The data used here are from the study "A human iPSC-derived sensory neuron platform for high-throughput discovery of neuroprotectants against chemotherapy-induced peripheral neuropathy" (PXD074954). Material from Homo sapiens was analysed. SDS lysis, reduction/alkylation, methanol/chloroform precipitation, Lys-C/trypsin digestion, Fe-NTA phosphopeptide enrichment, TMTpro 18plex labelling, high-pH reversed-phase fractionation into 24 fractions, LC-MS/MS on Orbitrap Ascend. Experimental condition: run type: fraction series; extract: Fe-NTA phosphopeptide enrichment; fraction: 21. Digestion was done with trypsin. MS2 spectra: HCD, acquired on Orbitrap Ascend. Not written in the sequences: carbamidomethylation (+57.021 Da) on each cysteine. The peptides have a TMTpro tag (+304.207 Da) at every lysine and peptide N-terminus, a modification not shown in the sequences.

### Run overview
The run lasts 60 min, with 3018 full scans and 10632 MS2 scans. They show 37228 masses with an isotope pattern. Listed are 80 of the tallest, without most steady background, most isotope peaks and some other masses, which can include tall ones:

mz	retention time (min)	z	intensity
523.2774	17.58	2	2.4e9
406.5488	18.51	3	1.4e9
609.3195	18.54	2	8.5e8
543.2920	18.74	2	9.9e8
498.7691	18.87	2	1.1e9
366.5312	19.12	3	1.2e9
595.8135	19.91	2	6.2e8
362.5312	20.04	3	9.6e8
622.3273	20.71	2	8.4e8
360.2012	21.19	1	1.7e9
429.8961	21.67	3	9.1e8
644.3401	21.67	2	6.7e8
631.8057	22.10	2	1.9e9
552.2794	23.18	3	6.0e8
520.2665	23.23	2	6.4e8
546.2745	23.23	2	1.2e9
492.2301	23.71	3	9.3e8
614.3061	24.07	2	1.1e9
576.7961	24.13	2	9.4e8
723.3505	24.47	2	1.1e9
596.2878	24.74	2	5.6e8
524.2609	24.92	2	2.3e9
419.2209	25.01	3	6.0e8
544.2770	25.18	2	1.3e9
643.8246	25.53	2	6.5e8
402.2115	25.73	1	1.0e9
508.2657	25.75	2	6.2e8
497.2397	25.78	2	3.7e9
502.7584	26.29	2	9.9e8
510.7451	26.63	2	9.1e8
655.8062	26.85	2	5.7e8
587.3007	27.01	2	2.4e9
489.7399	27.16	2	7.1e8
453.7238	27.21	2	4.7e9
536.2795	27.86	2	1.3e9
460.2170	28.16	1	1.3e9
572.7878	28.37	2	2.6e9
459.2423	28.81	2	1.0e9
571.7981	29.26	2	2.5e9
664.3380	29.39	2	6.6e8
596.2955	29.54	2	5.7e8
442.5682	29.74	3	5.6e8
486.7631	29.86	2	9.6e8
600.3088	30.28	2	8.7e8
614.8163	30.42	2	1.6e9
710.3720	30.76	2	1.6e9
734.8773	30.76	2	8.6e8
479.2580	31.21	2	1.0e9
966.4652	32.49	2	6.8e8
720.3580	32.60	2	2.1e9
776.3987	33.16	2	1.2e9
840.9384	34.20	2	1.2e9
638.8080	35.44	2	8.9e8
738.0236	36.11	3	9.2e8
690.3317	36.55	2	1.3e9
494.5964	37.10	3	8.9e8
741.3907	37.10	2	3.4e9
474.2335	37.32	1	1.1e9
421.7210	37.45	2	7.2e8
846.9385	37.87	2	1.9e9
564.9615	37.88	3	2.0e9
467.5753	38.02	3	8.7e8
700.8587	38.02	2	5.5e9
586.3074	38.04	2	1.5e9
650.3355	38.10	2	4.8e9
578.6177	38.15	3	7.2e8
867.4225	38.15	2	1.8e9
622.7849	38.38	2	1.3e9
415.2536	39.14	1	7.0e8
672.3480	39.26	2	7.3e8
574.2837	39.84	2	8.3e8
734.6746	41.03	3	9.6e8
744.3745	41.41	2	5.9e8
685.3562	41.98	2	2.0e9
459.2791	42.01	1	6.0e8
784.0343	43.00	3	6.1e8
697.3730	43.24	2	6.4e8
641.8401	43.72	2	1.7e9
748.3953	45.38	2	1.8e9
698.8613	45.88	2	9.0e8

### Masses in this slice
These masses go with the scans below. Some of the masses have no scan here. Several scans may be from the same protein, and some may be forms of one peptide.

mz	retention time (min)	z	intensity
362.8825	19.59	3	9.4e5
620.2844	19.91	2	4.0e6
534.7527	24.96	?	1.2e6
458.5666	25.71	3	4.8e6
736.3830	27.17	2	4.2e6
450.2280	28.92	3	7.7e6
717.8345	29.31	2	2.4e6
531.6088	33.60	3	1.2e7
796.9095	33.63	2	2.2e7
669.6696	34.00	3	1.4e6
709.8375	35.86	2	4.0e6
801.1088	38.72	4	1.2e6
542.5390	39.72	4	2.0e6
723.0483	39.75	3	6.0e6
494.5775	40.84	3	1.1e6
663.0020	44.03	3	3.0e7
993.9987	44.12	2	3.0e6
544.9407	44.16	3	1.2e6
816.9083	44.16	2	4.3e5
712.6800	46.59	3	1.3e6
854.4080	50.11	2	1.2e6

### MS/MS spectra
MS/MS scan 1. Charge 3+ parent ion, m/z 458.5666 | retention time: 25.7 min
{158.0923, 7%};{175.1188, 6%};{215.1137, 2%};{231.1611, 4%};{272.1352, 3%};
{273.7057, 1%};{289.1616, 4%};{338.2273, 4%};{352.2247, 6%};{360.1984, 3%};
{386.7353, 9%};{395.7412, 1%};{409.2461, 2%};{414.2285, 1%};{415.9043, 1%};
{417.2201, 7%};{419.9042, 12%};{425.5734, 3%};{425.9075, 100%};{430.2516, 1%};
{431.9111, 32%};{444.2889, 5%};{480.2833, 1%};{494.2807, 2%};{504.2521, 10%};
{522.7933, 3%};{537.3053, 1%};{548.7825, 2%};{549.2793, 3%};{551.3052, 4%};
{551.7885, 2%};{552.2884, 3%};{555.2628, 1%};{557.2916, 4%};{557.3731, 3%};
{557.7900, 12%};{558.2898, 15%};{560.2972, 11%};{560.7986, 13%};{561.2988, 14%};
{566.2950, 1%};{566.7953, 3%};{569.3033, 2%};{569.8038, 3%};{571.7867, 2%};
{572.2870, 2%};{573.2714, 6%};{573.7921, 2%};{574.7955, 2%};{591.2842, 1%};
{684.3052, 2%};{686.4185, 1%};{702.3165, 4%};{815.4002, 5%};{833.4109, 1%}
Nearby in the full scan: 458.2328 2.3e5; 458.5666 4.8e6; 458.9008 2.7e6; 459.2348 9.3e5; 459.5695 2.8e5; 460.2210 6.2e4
Match: RLES[Phospho]SGAGGR (95%)
Annotation: 158.09 [y1-NH3], 175.12 [y1], 215.11 [y2-NH3], 231.16 [b1++], 272.14 [y3-NH3], 289.16 [y3], 352.22 [b3++], 360.20 [y4], 386.74 [b4-H3PO4++], 417.22 [y5], 425.91 [p-H3PO4+++], 430.25 [b5-H3PO4++], 494.28 [b7-H3PO4++], 504.25 [y6], 522.79 [b8-H3PO4++], 551.31 [b9-H3PO4++], 557.37 [b2-NH3], 573.27 [y7-H3PO4], 591.28 [b9-H2O++], 686.42 [b3-NH3], 702.32 [y8-H3PO4], 815.40 [y9-H3PO4]

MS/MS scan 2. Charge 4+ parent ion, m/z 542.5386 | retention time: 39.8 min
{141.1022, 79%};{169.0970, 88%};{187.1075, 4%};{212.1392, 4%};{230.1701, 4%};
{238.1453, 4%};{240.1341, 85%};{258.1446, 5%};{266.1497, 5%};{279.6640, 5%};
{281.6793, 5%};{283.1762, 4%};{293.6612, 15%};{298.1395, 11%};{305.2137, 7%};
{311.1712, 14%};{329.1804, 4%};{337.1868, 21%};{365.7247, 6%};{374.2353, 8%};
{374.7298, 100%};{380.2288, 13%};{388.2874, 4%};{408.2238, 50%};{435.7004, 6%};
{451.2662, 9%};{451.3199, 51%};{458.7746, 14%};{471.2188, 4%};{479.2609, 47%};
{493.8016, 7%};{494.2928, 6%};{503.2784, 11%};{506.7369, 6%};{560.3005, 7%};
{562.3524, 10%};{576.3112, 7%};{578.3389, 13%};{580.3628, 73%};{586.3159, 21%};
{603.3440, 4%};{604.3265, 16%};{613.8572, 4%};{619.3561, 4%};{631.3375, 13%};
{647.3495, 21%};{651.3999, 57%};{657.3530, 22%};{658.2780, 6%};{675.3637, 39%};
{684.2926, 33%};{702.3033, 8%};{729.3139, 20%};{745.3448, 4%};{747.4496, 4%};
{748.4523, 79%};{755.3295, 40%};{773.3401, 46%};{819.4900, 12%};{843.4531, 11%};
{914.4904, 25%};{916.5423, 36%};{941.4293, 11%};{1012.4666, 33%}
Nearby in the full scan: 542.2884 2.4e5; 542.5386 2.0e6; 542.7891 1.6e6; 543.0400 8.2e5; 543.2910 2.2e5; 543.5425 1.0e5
Match: S[Phospho]ETAPAAPAAPAPAEK (98%)
Annotation: 141.10 [internal-AP-CO], 169.10 [internal-AP], 240.13 [internal-APA], 266.15 [internal-PAP], 281.68 [y2-H2O++], 298.14 [internal-PAE], 305.21 [cleaved tag], 311.17 [internal-APAA], 337.19 [internal-PAAP], 365.72 [y4-H2O++], 374.73 [y4++], 408.22 [internal-PAAPA], 451.32 [y1], 458.77 [y6++], 479.26 [internal-PAAPAA], 494.29 [y7++], 503.28 [b2-H3PO4], 562.35 [y2-H2O], 578.34 [y9++], 580.36 [y2], 604.33 [b3-H3PO4], 613.86 [y10++], 651.40 [y3], 675.36 [b4-H3PO4], 684.29 [b3-H2O], 702.30 [b3], 745.34 [a4], 748.45 [y4], 755.33 [b4-H2O], 773.34 [b4], 819.49 [y5], 843.45 [b6-H3PO4], 914.49 [b7-H3PO4], 916.54 [y6], 941.43 [b6], 1012.47 [b7]

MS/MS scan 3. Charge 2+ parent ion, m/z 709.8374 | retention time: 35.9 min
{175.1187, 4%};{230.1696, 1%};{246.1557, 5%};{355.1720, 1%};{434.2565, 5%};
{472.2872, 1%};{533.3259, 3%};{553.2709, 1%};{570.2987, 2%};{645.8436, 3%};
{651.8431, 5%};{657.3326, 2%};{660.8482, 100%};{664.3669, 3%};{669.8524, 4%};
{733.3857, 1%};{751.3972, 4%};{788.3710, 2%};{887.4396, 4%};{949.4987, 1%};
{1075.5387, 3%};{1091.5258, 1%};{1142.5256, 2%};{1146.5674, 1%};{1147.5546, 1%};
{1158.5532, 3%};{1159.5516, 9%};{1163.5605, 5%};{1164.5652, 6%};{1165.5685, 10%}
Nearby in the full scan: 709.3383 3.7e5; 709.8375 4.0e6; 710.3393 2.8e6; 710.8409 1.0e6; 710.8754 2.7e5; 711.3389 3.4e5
Match: EVMSPTGS[Phospho]AR (95%)
Annotation: 175.12 [y1], 246.16 [y2], 434.26 [b1], 533.33 [b2], 570.30 [y6-H3PO4], 657.33 [y7-H3PO4], 660.85 [p-H3PO4++], 664.37 [b3], 733.39 [b4-H2O], 751.40 [b4], 788.37 [y8-H3PO4], 887.44 [y9-H3PO4], 949.50 [b6], 1075.54 [b8-H3PO4], 1146.57 [b9-H3PO4]

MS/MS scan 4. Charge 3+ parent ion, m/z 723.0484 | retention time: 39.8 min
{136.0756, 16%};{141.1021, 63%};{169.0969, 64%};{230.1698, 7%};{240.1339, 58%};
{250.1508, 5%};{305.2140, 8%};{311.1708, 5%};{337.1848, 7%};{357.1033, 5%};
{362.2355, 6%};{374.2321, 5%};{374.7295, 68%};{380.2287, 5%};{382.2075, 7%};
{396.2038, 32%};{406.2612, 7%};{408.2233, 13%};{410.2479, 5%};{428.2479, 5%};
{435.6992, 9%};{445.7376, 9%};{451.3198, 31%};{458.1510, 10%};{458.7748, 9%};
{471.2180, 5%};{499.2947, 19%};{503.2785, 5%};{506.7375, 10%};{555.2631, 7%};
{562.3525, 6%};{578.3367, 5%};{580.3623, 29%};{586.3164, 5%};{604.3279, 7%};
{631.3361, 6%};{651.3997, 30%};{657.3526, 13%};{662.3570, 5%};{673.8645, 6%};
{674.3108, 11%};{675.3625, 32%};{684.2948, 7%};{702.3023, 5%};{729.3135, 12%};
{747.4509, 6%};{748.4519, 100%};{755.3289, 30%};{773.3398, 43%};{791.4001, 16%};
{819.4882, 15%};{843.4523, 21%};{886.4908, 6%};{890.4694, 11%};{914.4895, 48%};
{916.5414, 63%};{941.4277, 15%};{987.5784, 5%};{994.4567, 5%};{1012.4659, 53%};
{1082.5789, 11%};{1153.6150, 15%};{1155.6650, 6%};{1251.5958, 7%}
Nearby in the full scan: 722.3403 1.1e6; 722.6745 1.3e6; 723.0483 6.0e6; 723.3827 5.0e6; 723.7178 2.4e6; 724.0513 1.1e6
Same neutral mass as scan 2, at another charge and at about the same time. Shared peaks include scan 2's y2, y3, y4, y4++, y5, y6, y6++ and y9++.
Match: S[Phospho]ETAPAAPAAPAPAEK (98%)
Annotation: 141.10 [internal-AP-CO], 169.10 [internal-AP], 240.13 [internal-APA], 305.21 [cleaved tag], 311.17 [internal-APAA], 337.18 [internal-PAAP], 374.73 [y4++], 408.22 [internal-PAAPA], 410.25 [y5++], 451.32 [y1], 458.77 [y6++], 503.28 [b2-H3PO4], 562.35 [y2-H2O], 578.34 [y9++], 580.36 [y2], 604.33 [b3-H3PO4], 651.40 [y3], 674.31 [a3], 675.36 [b4-H3PO4], 684.29 [b3-H2O], 702.30 [b3], 748.45 [y4], 755.33 [b4-H2O], 773.34 [b4], 819.49 [y5], 843.45 [b6-H3PO4], 914.49 [b7-H3PO4], 916.54 [y6], 941.43 [b6], 987.58 [y7], 994.46 [b7-H2O], 1012.47 [b7], 1082.58 [b9-H3PO4], 1153.62 [b10-H3PO4], 1155.67 [y9], 1251.60 [b10]

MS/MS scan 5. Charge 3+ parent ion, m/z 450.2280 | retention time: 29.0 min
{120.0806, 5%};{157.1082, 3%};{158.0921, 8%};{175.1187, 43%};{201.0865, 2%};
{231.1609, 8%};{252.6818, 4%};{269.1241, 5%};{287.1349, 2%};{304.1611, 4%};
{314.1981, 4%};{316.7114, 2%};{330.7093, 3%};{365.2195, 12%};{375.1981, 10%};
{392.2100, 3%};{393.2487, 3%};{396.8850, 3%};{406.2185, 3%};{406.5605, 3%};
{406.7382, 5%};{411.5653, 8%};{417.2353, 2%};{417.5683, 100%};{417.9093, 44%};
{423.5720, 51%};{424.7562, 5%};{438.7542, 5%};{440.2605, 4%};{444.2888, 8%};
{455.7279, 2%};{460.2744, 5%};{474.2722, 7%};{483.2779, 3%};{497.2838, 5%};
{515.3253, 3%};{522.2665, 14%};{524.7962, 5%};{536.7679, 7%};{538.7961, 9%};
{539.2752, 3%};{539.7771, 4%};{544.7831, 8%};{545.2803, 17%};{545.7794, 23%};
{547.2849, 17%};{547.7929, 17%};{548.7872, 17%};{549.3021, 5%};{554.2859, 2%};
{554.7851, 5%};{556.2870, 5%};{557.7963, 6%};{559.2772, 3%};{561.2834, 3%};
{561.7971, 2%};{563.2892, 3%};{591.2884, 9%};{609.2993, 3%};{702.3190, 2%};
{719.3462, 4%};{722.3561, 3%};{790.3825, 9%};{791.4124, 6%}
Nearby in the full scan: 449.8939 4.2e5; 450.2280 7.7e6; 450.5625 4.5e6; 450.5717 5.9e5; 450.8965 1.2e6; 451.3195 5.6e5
Match: RAQS[Phospho]FAER (99%)
Annotation: 120.08 [F immonium], 157.11 [y1-H2O], 158.09 [y1-NH3], 175.12 [y1], 201.09 [internal-AE], 231.16 [b1++], 287.13 [y2-NH3], 304.16 [y2], 330.71 [b3++], 365.22 [b4-H3PO4++], 375.20 [y3], 417.57 [p-H3PO4+++], 438.75 [b5-H3PO4++], 474.27 [b6-H3PO4++], 515.33 [b2-NH3], 522.27 [y4], 538.80 [b7-H3PO4++], 591.29 [y5-H3PO4], 719.35 [y6-H3PO4], 790.38 [y7-H3PO4]

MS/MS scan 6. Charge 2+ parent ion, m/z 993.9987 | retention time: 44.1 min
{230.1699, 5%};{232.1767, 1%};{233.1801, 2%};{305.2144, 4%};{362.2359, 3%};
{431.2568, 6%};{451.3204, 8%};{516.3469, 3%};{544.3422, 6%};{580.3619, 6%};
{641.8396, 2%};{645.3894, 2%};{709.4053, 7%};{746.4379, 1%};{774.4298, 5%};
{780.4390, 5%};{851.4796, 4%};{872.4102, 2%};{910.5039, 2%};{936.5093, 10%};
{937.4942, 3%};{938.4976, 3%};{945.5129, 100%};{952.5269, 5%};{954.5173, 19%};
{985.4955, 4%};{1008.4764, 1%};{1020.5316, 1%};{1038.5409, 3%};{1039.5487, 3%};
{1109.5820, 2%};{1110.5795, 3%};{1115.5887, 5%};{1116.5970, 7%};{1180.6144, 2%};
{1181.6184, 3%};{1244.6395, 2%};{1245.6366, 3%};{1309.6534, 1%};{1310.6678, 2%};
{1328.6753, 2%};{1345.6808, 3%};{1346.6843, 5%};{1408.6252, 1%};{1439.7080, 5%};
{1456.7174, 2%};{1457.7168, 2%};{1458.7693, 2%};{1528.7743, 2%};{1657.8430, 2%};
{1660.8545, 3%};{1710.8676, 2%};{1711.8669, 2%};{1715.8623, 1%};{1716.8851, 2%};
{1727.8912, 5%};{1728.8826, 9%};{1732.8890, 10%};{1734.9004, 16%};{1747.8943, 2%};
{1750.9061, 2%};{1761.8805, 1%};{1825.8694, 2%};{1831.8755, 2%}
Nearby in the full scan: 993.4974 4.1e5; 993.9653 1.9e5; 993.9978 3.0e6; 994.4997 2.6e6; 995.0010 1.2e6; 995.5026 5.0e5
Match: GS[Phospho]ITEYTAAEEK (99%)
Annotation: 305.21 [cleaved tag], 362.24 [b1], 431.26 [b2-H3PO4], 451.32 [y1], 544.34 [b3-H3PO4], 580.36 [y2], 645.39 [b4-H3PO4], 709.41 [y3], 774.43 [b5-H3PO4], 780.44 [y4], 851.48 [y5], 872.41 [b5], 937.49 [b6-H3PO4], 938.50 [b6-H3PO4 isotope], 952.53 [y6], 985.50 [p-NH3++], 1038.54 [b7-H3PO4], 1039.55 [b7-H3PO4 isotope], 1109.58 [b8-H3PO4], 1115.59 [y7], 1180.61 [b9-H3PO4], 1244.64 [y8], 1309.65 [b10-H3PO4], 1345.68 [y9], 1458.77 [y10]

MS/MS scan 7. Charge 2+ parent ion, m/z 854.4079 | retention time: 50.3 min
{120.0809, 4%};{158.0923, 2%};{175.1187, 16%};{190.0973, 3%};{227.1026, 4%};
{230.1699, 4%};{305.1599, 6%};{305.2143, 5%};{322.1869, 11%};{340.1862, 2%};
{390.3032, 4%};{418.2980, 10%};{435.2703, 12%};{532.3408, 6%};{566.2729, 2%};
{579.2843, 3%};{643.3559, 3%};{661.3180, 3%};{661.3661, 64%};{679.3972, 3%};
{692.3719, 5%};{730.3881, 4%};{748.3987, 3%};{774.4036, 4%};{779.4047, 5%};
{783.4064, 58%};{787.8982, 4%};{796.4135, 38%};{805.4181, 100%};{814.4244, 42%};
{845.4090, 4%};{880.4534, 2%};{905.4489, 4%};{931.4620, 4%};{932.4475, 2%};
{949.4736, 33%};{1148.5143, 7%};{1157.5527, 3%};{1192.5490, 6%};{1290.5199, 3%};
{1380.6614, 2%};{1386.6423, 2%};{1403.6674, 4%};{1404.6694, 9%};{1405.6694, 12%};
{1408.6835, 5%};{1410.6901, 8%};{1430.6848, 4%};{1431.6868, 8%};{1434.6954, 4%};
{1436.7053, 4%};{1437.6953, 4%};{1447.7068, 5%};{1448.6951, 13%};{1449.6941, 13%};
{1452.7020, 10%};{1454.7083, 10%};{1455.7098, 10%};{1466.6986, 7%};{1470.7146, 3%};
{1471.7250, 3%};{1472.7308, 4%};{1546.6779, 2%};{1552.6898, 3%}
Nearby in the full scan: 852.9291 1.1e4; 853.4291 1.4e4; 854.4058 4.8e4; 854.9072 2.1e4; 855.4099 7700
Match: LNCSTS[Phospho]PEIFR (98%)
Annotation: 120.08 [F immonium], 158.09 [y1-NH3], 175.12 [y1], 227.10 [internal-PE], 305.16 [y2-NH3], 305.21 [cleaved tag], 322.19 [y2], 340.19 [internal-PEI], 390.30 [a1], 418.30 [b1], 435.27 [y3], 532.34 [b2], 643.36 [y5-H2O], 661.37 [y5], 692.37 [b3], 730.39 [y6-H3PO4], 779.40 [b4], 805.42 [p-H3PO4++], 845.41 [p-H2O++], 880.45 [b5], 949.47 [b6-H3PO4], 1192.55 [y10-H3PO4], 1290.52 [y10]

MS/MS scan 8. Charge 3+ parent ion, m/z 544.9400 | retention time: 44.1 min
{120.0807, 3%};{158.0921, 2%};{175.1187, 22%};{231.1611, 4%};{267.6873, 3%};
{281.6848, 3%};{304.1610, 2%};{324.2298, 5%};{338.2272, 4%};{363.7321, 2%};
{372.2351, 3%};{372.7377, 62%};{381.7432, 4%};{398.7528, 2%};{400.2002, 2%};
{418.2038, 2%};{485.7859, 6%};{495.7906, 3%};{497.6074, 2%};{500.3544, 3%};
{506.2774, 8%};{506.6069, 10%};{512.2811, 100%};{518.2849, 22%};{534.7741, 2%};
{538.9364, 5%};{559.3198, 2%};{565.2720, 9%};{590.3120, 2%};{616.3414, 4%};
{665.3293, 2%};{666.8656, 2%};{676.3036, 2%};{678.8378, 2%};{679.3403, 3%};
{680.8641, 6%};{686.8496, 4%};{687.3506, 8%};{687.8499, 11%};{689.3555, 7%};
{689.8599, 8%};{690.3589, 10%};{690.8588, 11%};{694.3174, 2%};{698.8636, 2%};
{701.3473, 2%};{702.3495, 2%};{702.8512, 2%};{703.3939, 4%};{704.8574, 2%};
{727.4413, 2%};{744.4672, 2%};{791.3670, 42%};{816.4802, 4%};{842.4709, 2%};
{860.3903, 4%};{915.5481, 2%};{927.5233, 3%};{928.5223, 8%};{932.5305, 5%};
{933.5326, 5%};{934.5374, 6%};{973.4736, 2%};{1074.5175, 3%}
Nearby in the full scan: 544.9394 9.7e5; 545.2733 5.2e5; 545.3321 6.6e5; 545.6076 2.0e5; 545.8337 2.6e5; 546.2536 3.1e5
Match: RTLS[Phospho]PEFNER (99%)
Annotation: 120.08 [F immonium], 158.09 [y1-NH3], 175.12 [y1], 231.16 [b1++], 281.68 [b2++], 304.16 [y2], 338.23 [b3++], 372.74 [b4-H3PO4++], 418.20 [y3], 485.79 [b6-H3PO4++], 512.28 [p-H3PO4+++], 534.77 [b6++], 538.94 [p-H2O+++], 559.32 [b7-H3PO4++], 565.27 [y4], 616.34 [b8-H3PO4++], 665.33 [b8++], 676.30 [y5-H2O], 680.86 [b9-H3PO4++], 694.32 [y5], 744.47 [b4-H3PO4], 791.37 [y6], 860.39 [y7-H3PO4], 973.47 [y8-H3PO4], 1074.52 [y9-H3PO4]

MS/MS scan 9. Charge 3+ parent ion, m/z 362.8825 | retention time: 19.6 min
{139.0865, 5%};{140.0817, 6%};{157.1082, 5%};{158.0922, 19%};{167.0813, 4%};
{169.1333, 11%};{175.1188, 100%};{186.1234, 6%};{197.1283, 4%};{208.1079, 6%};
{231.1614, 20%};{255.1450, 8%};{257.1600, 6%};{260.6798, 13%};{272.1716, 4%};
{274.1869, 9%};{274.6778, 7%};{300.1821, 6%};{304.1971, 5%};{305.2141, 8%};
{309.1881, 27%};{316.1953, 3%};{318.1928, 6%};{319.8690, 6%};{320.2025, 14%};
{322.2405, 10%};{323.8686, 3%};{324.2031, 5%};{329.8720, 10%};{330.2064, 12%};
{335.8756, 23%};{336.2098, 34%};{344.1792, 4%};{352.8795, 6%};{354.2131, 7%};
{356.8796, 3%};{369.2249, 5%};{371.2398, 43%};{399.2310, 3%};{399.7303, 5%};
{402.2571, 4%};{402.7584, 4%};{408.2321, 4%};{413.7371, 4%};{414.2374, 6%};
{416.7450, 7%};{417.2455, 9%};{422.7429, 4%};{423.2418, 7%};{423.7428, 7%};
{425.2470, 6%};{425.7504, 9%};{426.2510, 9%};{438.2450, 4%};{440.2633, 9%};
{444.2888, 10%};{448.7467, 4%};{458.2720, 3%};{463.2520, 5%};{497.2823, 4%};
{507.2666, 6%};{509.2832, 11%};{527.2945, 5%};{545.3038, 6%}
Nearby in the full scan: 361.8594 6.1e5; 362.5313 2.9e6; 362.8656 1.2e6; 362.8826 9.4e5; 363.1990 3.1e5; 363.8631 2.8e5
Match: RAEGPPR (65%) or RDAPAPR (15%)
Annotation (top candidate): 157.11 [y1-H2O], 158.09 [y1-NH3], 175.12 [y1], 231.16 [b1++], 255.15 [y2-NH3], 272.17 [y2], 305.21 [cleaved tag], 356.88 [p-H2O+++], 369.22 [y3], 399.23 [b5-H2O++], 408.23 [y4-H2O]

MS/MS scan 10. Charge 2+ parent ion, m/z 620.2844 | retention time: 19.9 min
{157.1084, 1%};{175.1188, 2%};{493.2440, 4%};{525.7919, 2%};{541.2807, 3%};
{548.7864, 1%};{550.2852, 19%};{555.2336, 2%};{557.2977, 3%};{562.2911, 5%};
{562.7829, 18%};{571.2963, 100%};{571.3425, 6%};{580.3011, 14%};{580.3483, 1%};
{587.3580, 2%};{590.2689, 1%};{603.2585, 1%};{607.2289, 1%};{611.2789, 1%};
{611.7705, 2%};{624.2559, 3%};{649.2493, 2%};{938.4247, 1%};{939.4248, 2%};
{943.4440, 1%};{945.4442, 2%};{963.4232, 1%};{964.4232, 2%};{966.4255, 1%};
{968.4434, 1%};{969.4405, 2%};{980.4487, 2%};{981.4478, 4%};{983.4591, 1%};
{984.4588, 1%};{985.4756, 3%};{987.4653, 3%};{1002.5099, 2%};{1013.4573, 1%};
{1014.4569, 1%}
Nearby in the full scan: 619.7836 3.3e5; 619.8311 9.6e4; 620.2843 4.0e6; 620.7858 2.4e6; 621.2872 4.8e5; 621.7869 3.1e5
Match: GRS[Phospho]YCGR (95%)
Annotation: 157.11 [y1-H2O], 175.12 [y1], 555.23 [y4], 571.30 [p-H3PO4++], 587.36 [b3-H3PO4], 611.28 [p-H2O++], 611.77 [p-NH3++], 624.26 [y5-H3PO4]

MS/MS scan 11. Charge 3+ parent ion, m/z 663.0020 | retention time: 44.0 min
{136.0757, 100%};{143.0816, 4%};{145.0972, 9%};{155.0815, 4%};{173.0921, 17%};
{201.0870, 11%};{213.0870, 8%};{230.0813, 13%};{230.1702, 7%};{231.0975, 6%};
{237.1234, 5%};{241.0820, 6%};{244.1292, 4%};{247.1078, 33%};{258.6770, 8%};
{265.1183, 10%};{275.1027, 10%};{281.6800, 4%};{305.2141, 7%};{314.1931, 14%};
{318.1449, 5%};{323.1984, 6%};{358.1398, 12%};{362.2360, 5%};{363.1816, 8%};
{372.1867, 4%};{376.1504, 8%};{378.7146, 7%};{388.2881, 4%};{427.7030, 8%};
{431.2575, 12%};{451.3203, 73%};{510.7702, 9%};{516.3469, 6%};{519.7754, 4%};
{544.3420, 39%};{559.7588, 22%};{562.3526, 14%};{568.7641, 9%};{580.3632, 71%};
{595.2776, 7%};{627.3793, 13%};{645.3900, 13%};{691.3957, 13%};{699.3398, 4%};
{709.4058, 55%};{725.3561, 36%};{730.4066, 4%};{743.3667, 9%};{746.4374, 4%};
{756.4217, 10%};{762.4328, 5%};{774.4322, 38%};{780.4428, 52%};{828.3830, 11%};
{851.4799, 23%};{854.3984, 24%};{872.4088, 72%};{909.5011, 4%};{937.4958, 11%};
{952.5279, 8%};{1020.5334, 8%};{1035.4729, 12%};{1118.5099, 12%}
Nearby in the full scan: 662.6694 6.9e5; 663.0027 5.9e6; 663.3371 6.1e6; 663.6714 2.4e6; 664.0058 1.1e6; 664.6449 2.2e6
Same neutral mass as scan 6, at another charge and at about the same time. Shared peaks include scan 6's b1, b5, y1, y2, y3, y4, y5 and y6.
Match: GS[Phospho]ITEYTAAEEK (99%)
Annotation: 136.08 [Y immonium], 143.08 [internal-AA], 145.10 [internal-TA-CO], 155.08 [internal-TA-H2O], 173.09 [internal-TA], 201.09 [internal-AE], 213.09 [internal-TE-H2O], 231.10 [internal-TE], 237.12 [internal-YT-CO], 244.13 [internal-TAA], 247.11 [internal-YT-H2O], 265.12 [internal-YT], 281.68 [y2-H2O++], 305.21 [cleaved tag], 362.24 [b1], 431.26 [b2-H3PO4], 451.32 [y1], 544.34 [b3-H3PO4], 562.35 [y2-H2O], 580.36 [y2], 645.39 [b4-H3PO4], 691.40 [y3-H2O], 709.41 [y3], 725.36 [b4-H2O], 743.37 [b4], 762.43 [y4-H2O], 774.43 [b5-H3PO4], 780.44 [y4], 851.48 [y5], 854.40 [b5-H2O], 872.41 [b5], 937.50 [b6-H3PO4], 952.53 [y6], 1035.47 [b6], 1118.51 [b7-H2O]

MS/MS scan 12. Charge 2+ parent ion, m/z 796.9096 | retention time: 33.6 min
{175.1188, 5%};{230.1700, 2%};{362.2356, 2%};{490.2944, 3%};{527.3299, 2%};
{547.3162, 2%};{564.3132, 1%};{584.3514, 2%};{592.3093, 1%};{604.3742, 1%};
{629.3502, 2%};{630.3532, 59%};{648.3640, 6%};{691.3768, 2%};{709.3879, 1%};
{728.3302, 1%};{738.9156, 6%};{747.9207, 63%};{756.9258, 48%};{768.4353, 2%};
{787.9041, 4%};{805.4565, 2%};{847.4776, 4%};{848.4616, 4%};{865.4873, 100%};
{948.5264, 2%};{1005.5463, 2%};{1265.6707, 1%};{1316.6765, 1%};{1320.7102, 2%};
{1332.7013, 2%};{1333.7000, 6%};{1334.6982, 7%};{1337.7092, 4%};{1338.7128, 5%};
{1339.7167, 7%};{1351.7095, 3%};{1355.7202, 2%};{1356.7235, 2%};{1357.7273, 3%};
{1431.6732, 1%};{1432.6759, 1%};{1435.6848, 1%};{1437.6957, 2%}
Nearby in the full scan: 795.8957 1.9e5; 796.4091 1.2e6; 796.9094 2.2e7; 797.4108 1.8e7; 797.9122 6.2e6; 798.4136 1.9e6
Match: GQGT[Phospho]PPSGPGVVR (99%)
Annotation: 175.12 [y1], 362.24 [b1], 490.29 [b2], 527.33 [y5], 547.32 [b3], 584.35 [y6], 630.35 [b4-H3PO4], 728.33 [b4], 747.92 [p-H3PO4++], 768.44 [y8], 787.90 [p-H2O++], 847.48 [y9-H2O], 848.46 [y9-NH3], 865.49 [y9], 948.53 [y10-H3PO4], 1005.55 [y11-H3PO4]

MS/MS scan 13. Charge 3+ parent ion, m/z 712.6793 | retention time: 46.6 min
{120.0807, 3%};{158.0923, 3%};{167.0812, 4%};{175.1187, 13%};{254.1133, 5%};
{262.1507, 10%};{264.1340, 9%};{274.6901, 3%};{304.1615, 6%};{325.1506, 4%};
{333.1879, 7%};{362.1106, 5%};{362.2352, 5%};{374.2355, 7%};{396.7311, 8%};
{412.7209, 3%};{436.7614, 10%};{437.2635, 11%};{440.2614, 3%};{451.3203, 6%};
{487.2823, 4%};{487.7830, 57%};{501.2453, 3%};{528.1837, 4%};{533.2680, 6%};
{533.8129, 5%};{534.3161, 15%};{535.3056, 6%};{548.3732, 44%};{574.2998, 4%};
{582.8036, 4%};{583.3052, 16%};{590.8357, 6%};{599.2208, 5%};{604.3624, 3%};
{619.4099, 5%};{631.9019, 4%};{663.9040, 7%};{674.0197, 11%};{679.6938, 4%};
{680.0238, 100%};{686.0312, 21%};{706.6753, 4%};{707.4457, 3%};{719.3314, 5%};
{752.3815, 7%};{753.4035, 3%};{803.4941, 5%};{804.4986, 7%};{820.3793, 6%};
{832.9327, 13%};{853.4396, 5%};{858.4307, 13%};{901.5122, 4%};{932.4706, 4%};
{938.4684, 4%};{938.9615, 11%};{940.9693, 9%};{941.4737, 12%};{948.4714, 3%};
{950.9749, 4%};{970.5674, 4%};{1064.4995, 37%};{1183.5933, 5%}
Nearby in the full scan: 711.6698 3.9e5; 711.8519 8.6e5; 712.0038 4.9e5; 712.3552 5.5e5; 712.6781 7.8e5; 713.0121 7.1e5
Match: TETRLS[Phospho]PFTGEAEASR (99%)
Annotation: 120.08 [F immonium], 158.09 [y1-NH3], 175.12 [y1], 262.15 [y2], 333.19 [y3], 396.73 [b4++], 487.78 [b6-H3PO4++], 533.27 [y5], 535.31 [b2], 680.02 [p-H3PO4+++], 706.68 [p-H2O+++], 719.33 [y7], 752.38 [y14-H3PO4++], 753.40 [b11-H3PO4++], 820.38 [y8], 853.44 [b13-H3PO4++], 932.47 [b15-H3PO4++], 1064.50 [y10]

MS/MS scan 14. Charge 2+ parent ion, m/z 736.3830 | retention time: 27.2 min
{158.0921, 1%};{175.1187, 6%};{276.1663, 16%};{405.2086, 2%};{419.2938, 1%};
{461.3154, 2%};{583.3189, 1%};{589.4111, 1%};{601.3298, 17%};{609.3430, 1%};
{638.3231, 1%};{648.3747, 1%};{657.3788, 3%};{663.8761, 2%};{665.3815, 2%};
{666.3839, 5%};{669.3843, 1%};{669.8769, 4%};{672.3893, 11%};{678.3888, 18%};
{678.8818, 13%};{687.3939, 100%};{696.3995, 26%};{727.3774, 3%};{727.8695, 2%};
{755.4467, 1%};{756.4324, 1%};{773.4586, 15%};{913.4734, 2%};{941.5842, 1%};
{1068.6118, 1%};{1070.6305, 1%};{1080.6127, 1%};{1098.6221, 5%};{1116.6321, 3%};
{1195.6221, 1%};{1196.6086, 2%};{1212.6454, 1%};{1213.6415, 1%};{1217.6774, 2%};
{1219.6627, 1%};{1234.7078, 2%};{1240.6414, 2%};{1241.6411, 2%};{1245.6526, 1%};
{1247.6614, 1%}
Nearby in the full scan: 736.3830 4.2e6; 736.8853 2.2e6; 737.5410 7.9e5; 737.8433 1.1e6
Match: RGVSS[Phospho]PVETR (95%)
Annotation: 158.09 [y1-NH3], 175.12 [y1], 276.17 [y2], 405.21 [y3], 461.32 [b1], 583.32 [y5-H2O], 589.41 [a3], 601.33 [y5], 687.39 [p-H3PO4++], 727.38 [p-H2O++], 727.87 [p-NH3++], 773.46 [b5-H3PO4], 913.47 [y9-H3PO4], 1098.62 [b8-H3PO4], 1196.61 [b8]

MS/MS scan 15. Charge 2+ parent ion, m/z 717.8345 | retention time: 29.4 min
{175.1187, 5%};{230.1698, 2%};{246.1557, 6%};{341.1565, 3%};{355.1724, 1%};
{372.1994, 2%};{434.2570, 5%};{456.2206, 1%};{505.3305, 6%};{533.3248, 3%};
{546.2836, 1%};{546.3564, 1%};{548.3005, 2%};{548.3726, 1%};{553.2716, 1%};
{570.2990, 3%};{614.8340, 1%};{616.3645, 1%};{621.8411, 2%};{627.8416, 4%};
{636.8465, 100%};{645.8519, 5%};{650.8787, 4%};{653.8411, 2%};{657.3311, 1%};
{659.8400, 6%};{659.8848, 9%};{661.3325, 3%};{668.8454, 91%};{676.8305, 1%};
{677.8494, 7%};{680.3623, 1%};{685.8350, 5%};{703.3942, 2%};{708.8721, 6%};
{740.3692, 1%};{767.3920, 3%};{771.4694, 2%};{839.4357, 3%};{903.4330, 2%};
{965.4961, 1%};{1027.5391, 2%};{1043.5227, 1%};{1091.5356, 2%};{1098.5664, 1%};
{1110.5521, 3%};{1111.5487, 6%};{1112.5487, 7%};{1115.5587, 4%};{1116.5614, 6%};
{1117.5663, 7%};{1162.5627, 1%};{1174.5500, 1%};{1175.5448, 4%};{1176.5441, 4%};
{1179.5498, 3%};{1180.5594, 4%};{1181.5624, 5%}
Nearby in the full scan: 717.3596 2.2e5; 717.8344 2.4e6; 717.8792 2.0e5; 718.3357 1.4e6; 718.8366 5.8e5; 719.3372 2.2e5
Relative to scan 3, the neutral mass is about 15.99 Da heavier. The peaks in common include scan 3's b1, b2, y1 and y2. Shifted by that mass: that scan's b3 to 680.36, b4 to 767.39, b6 to 965.50.
Match: EVM[Oxidation]SPTGS[Phospho]AR (98%)
Annotation: 175.12 [y1], 246.16 [y2], 372.20 [y4-H3PO4], 434.26 [b1], 505.33 [a2], 533.32 [b2], 570.30 [y6-H3PO4], 616.36 [b3-CH4SO], 657.33 [y7-H3PO4], 668.85 [p-H3PO4++], 680.36 [b3], 685.84 [p-CH4SO++], 703.39 [b4-CH4SO], 767.39 [b4], 903.43 [y9-H3PO4], 965.50 [b6], 1091.54 [b8-H3PO4], 1162.56 [b9-H3PO4]

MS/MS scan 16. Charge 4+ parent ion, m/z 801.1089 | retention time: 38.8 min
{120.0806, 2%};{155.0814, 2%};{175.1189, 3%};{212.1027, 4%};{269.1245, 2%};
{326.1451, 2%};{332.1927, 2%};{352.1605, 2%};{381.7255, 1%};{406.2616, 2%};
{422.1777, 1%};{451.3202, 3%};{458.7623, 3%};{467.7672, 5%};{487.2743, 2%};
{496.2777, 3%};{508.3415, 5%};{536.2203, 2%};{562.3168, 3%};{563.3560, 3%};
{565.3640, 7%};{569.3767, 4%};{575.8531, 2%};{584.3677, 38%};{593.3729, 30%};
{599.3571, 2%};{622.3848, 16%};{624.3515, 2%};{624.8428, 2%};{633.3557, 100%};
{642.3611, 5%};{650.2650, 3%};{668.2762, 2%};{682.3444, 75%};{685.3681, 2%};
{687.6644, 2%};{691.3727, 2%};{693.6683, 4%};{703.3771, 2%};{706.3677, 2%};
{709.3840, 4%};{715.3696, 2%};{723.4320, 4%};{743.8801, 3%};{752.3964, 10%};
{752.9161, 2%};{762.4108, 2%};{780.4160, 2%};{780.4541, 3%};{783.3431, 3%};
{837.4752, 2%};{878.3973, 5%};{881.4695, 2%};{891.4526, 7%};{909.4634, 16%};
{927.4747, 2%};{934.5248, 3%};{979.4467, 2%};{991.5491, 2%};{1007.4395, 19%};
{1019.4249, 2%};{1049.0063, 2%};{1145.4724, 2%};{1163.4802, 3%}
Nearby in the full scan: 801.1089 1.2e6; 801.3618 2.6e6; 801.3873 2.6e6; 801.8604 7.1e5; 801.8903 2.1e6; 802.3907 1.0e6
Match: TS[Phospho]SFAEPGGGGGGGGGGPGGS[Phospho]ASGPGGTGGGK (40%) or TSS[Phospho]FAEPGGGGGGGGGGPGGS[Phospho]ASGPGGTGGGK (25%) or TS[Phospho]SFAEPGGGGGGGGGGPGGSAS[Phospho]GPGGTGGGK (15%) or TSS[Phospho]FAEPGGGGGGGGGGPGGSAS[Phospho]GPGGTGGGK (10%)
Annotation (top candidate): 120.08 [F immonium], 212.10 [internal-PGG], 269.12 [internal-PGGG], 326.15 [internal-PGGGG], 381.73 [y6-H2O++], 406.26 [b1], 451.32 [y1], 458.76 [y8-H2O++], 467.77 [y8++], 487.27 [y9-H2O++], 496.28 [y9++], 508.34 [y2], 562.32 [b3-H3PO4], 565.36 [y3], 622.38 [y4], 709.38 [b4-H3PO4], 715.37 [y15-H3PO4++], 723.43 [y5], 743.88 [y16-H3PO4++], 780.42 [b5-H3PO4], 780.45 [y6], 837.48 [y7], 878.40 [b5], 909.46 [b6-H3PO4], 934.52 [y8], 979.45 [a6], 991.55 [y9], 1007.44 [b6], 1049.01 [y26-H3PO4++]

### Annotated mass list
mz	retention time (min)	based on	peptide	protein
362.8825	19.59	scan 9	RAEGPPR (uncertain)	MLF2, if the peptide is right
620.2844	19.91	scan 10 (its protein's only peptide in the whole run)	GRS[Phospho]YCGR	RSRP1 (rests on one peptide)
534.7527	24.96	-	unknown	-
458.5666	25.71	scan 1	RLES[Phospho]SGAGGR	MLF2
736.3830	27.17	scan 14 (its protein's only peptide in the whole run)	RGVSS[Phospho]PVETR	BICD1 (rests on one peptide)
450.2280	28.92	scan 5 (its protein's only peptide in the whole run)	RAQS[Phospho]FAER	PRPSAP2 (rests on one peptide)
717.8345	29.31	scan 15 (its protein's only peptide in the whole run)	EVM[Oxidation]SPTGS[Phospho]AR	MSI1 (rests on one peptide)
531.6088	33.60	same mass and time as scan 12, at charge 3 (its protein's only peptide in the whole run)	GQGT[Phospho]PPSGPGVVR	KMT2B (rests on one peptide)
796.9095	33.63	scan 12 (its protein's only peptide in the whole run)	GQGT[Phospho]PPSGPGVVR	KMT2B (rests on one peptide)
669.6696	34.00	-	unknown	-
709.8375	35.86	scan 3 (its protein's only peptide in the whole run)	EVMSPTGS[Phospho]AR	MSI1 (rests on one peptide)
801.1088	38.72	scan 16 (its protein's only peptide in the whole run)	TS[Phospho]SFAEPGGGGGGGGGGPGGS[Phospho]ASGPGGTGGGK (site uncertain)	GSK3A (rests on one peptide)
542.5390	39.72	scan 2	S[Phospho]ETAPAAPAAPAPAEK	H1-4
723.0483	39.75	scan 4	S[Phospho]ETAPAAPAAPAPAEK	H1-4
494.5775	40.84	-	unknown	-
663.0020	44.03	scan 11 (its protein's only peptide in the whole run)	GS[Phospho]ITEYTAAEEK	BNIP2 (rests on one peptide)
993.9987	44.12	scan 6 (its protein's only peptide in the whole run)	GS[Phospho]ITEYTAAEEK	BNIP2 (rests on one peptide)
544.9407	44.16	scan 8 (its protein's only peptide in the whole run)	RTLS[Phospho]PEFNER	ESYT1 (rests on one peptide)
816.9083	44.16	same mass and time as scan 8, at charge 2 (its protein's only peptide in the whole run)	RTLS[Phospho]PEFNER	ESYT1 (rests on one peptide)
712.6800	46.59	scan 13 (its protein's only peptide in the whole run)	TETRLS[Phospho]PFTGEAEASR	ERICH3 (rests on one peptide)
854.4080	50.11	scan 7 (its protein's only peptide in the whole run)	LNCSTS[Phospho]PEIFR	LARP6 (rests on one peptide)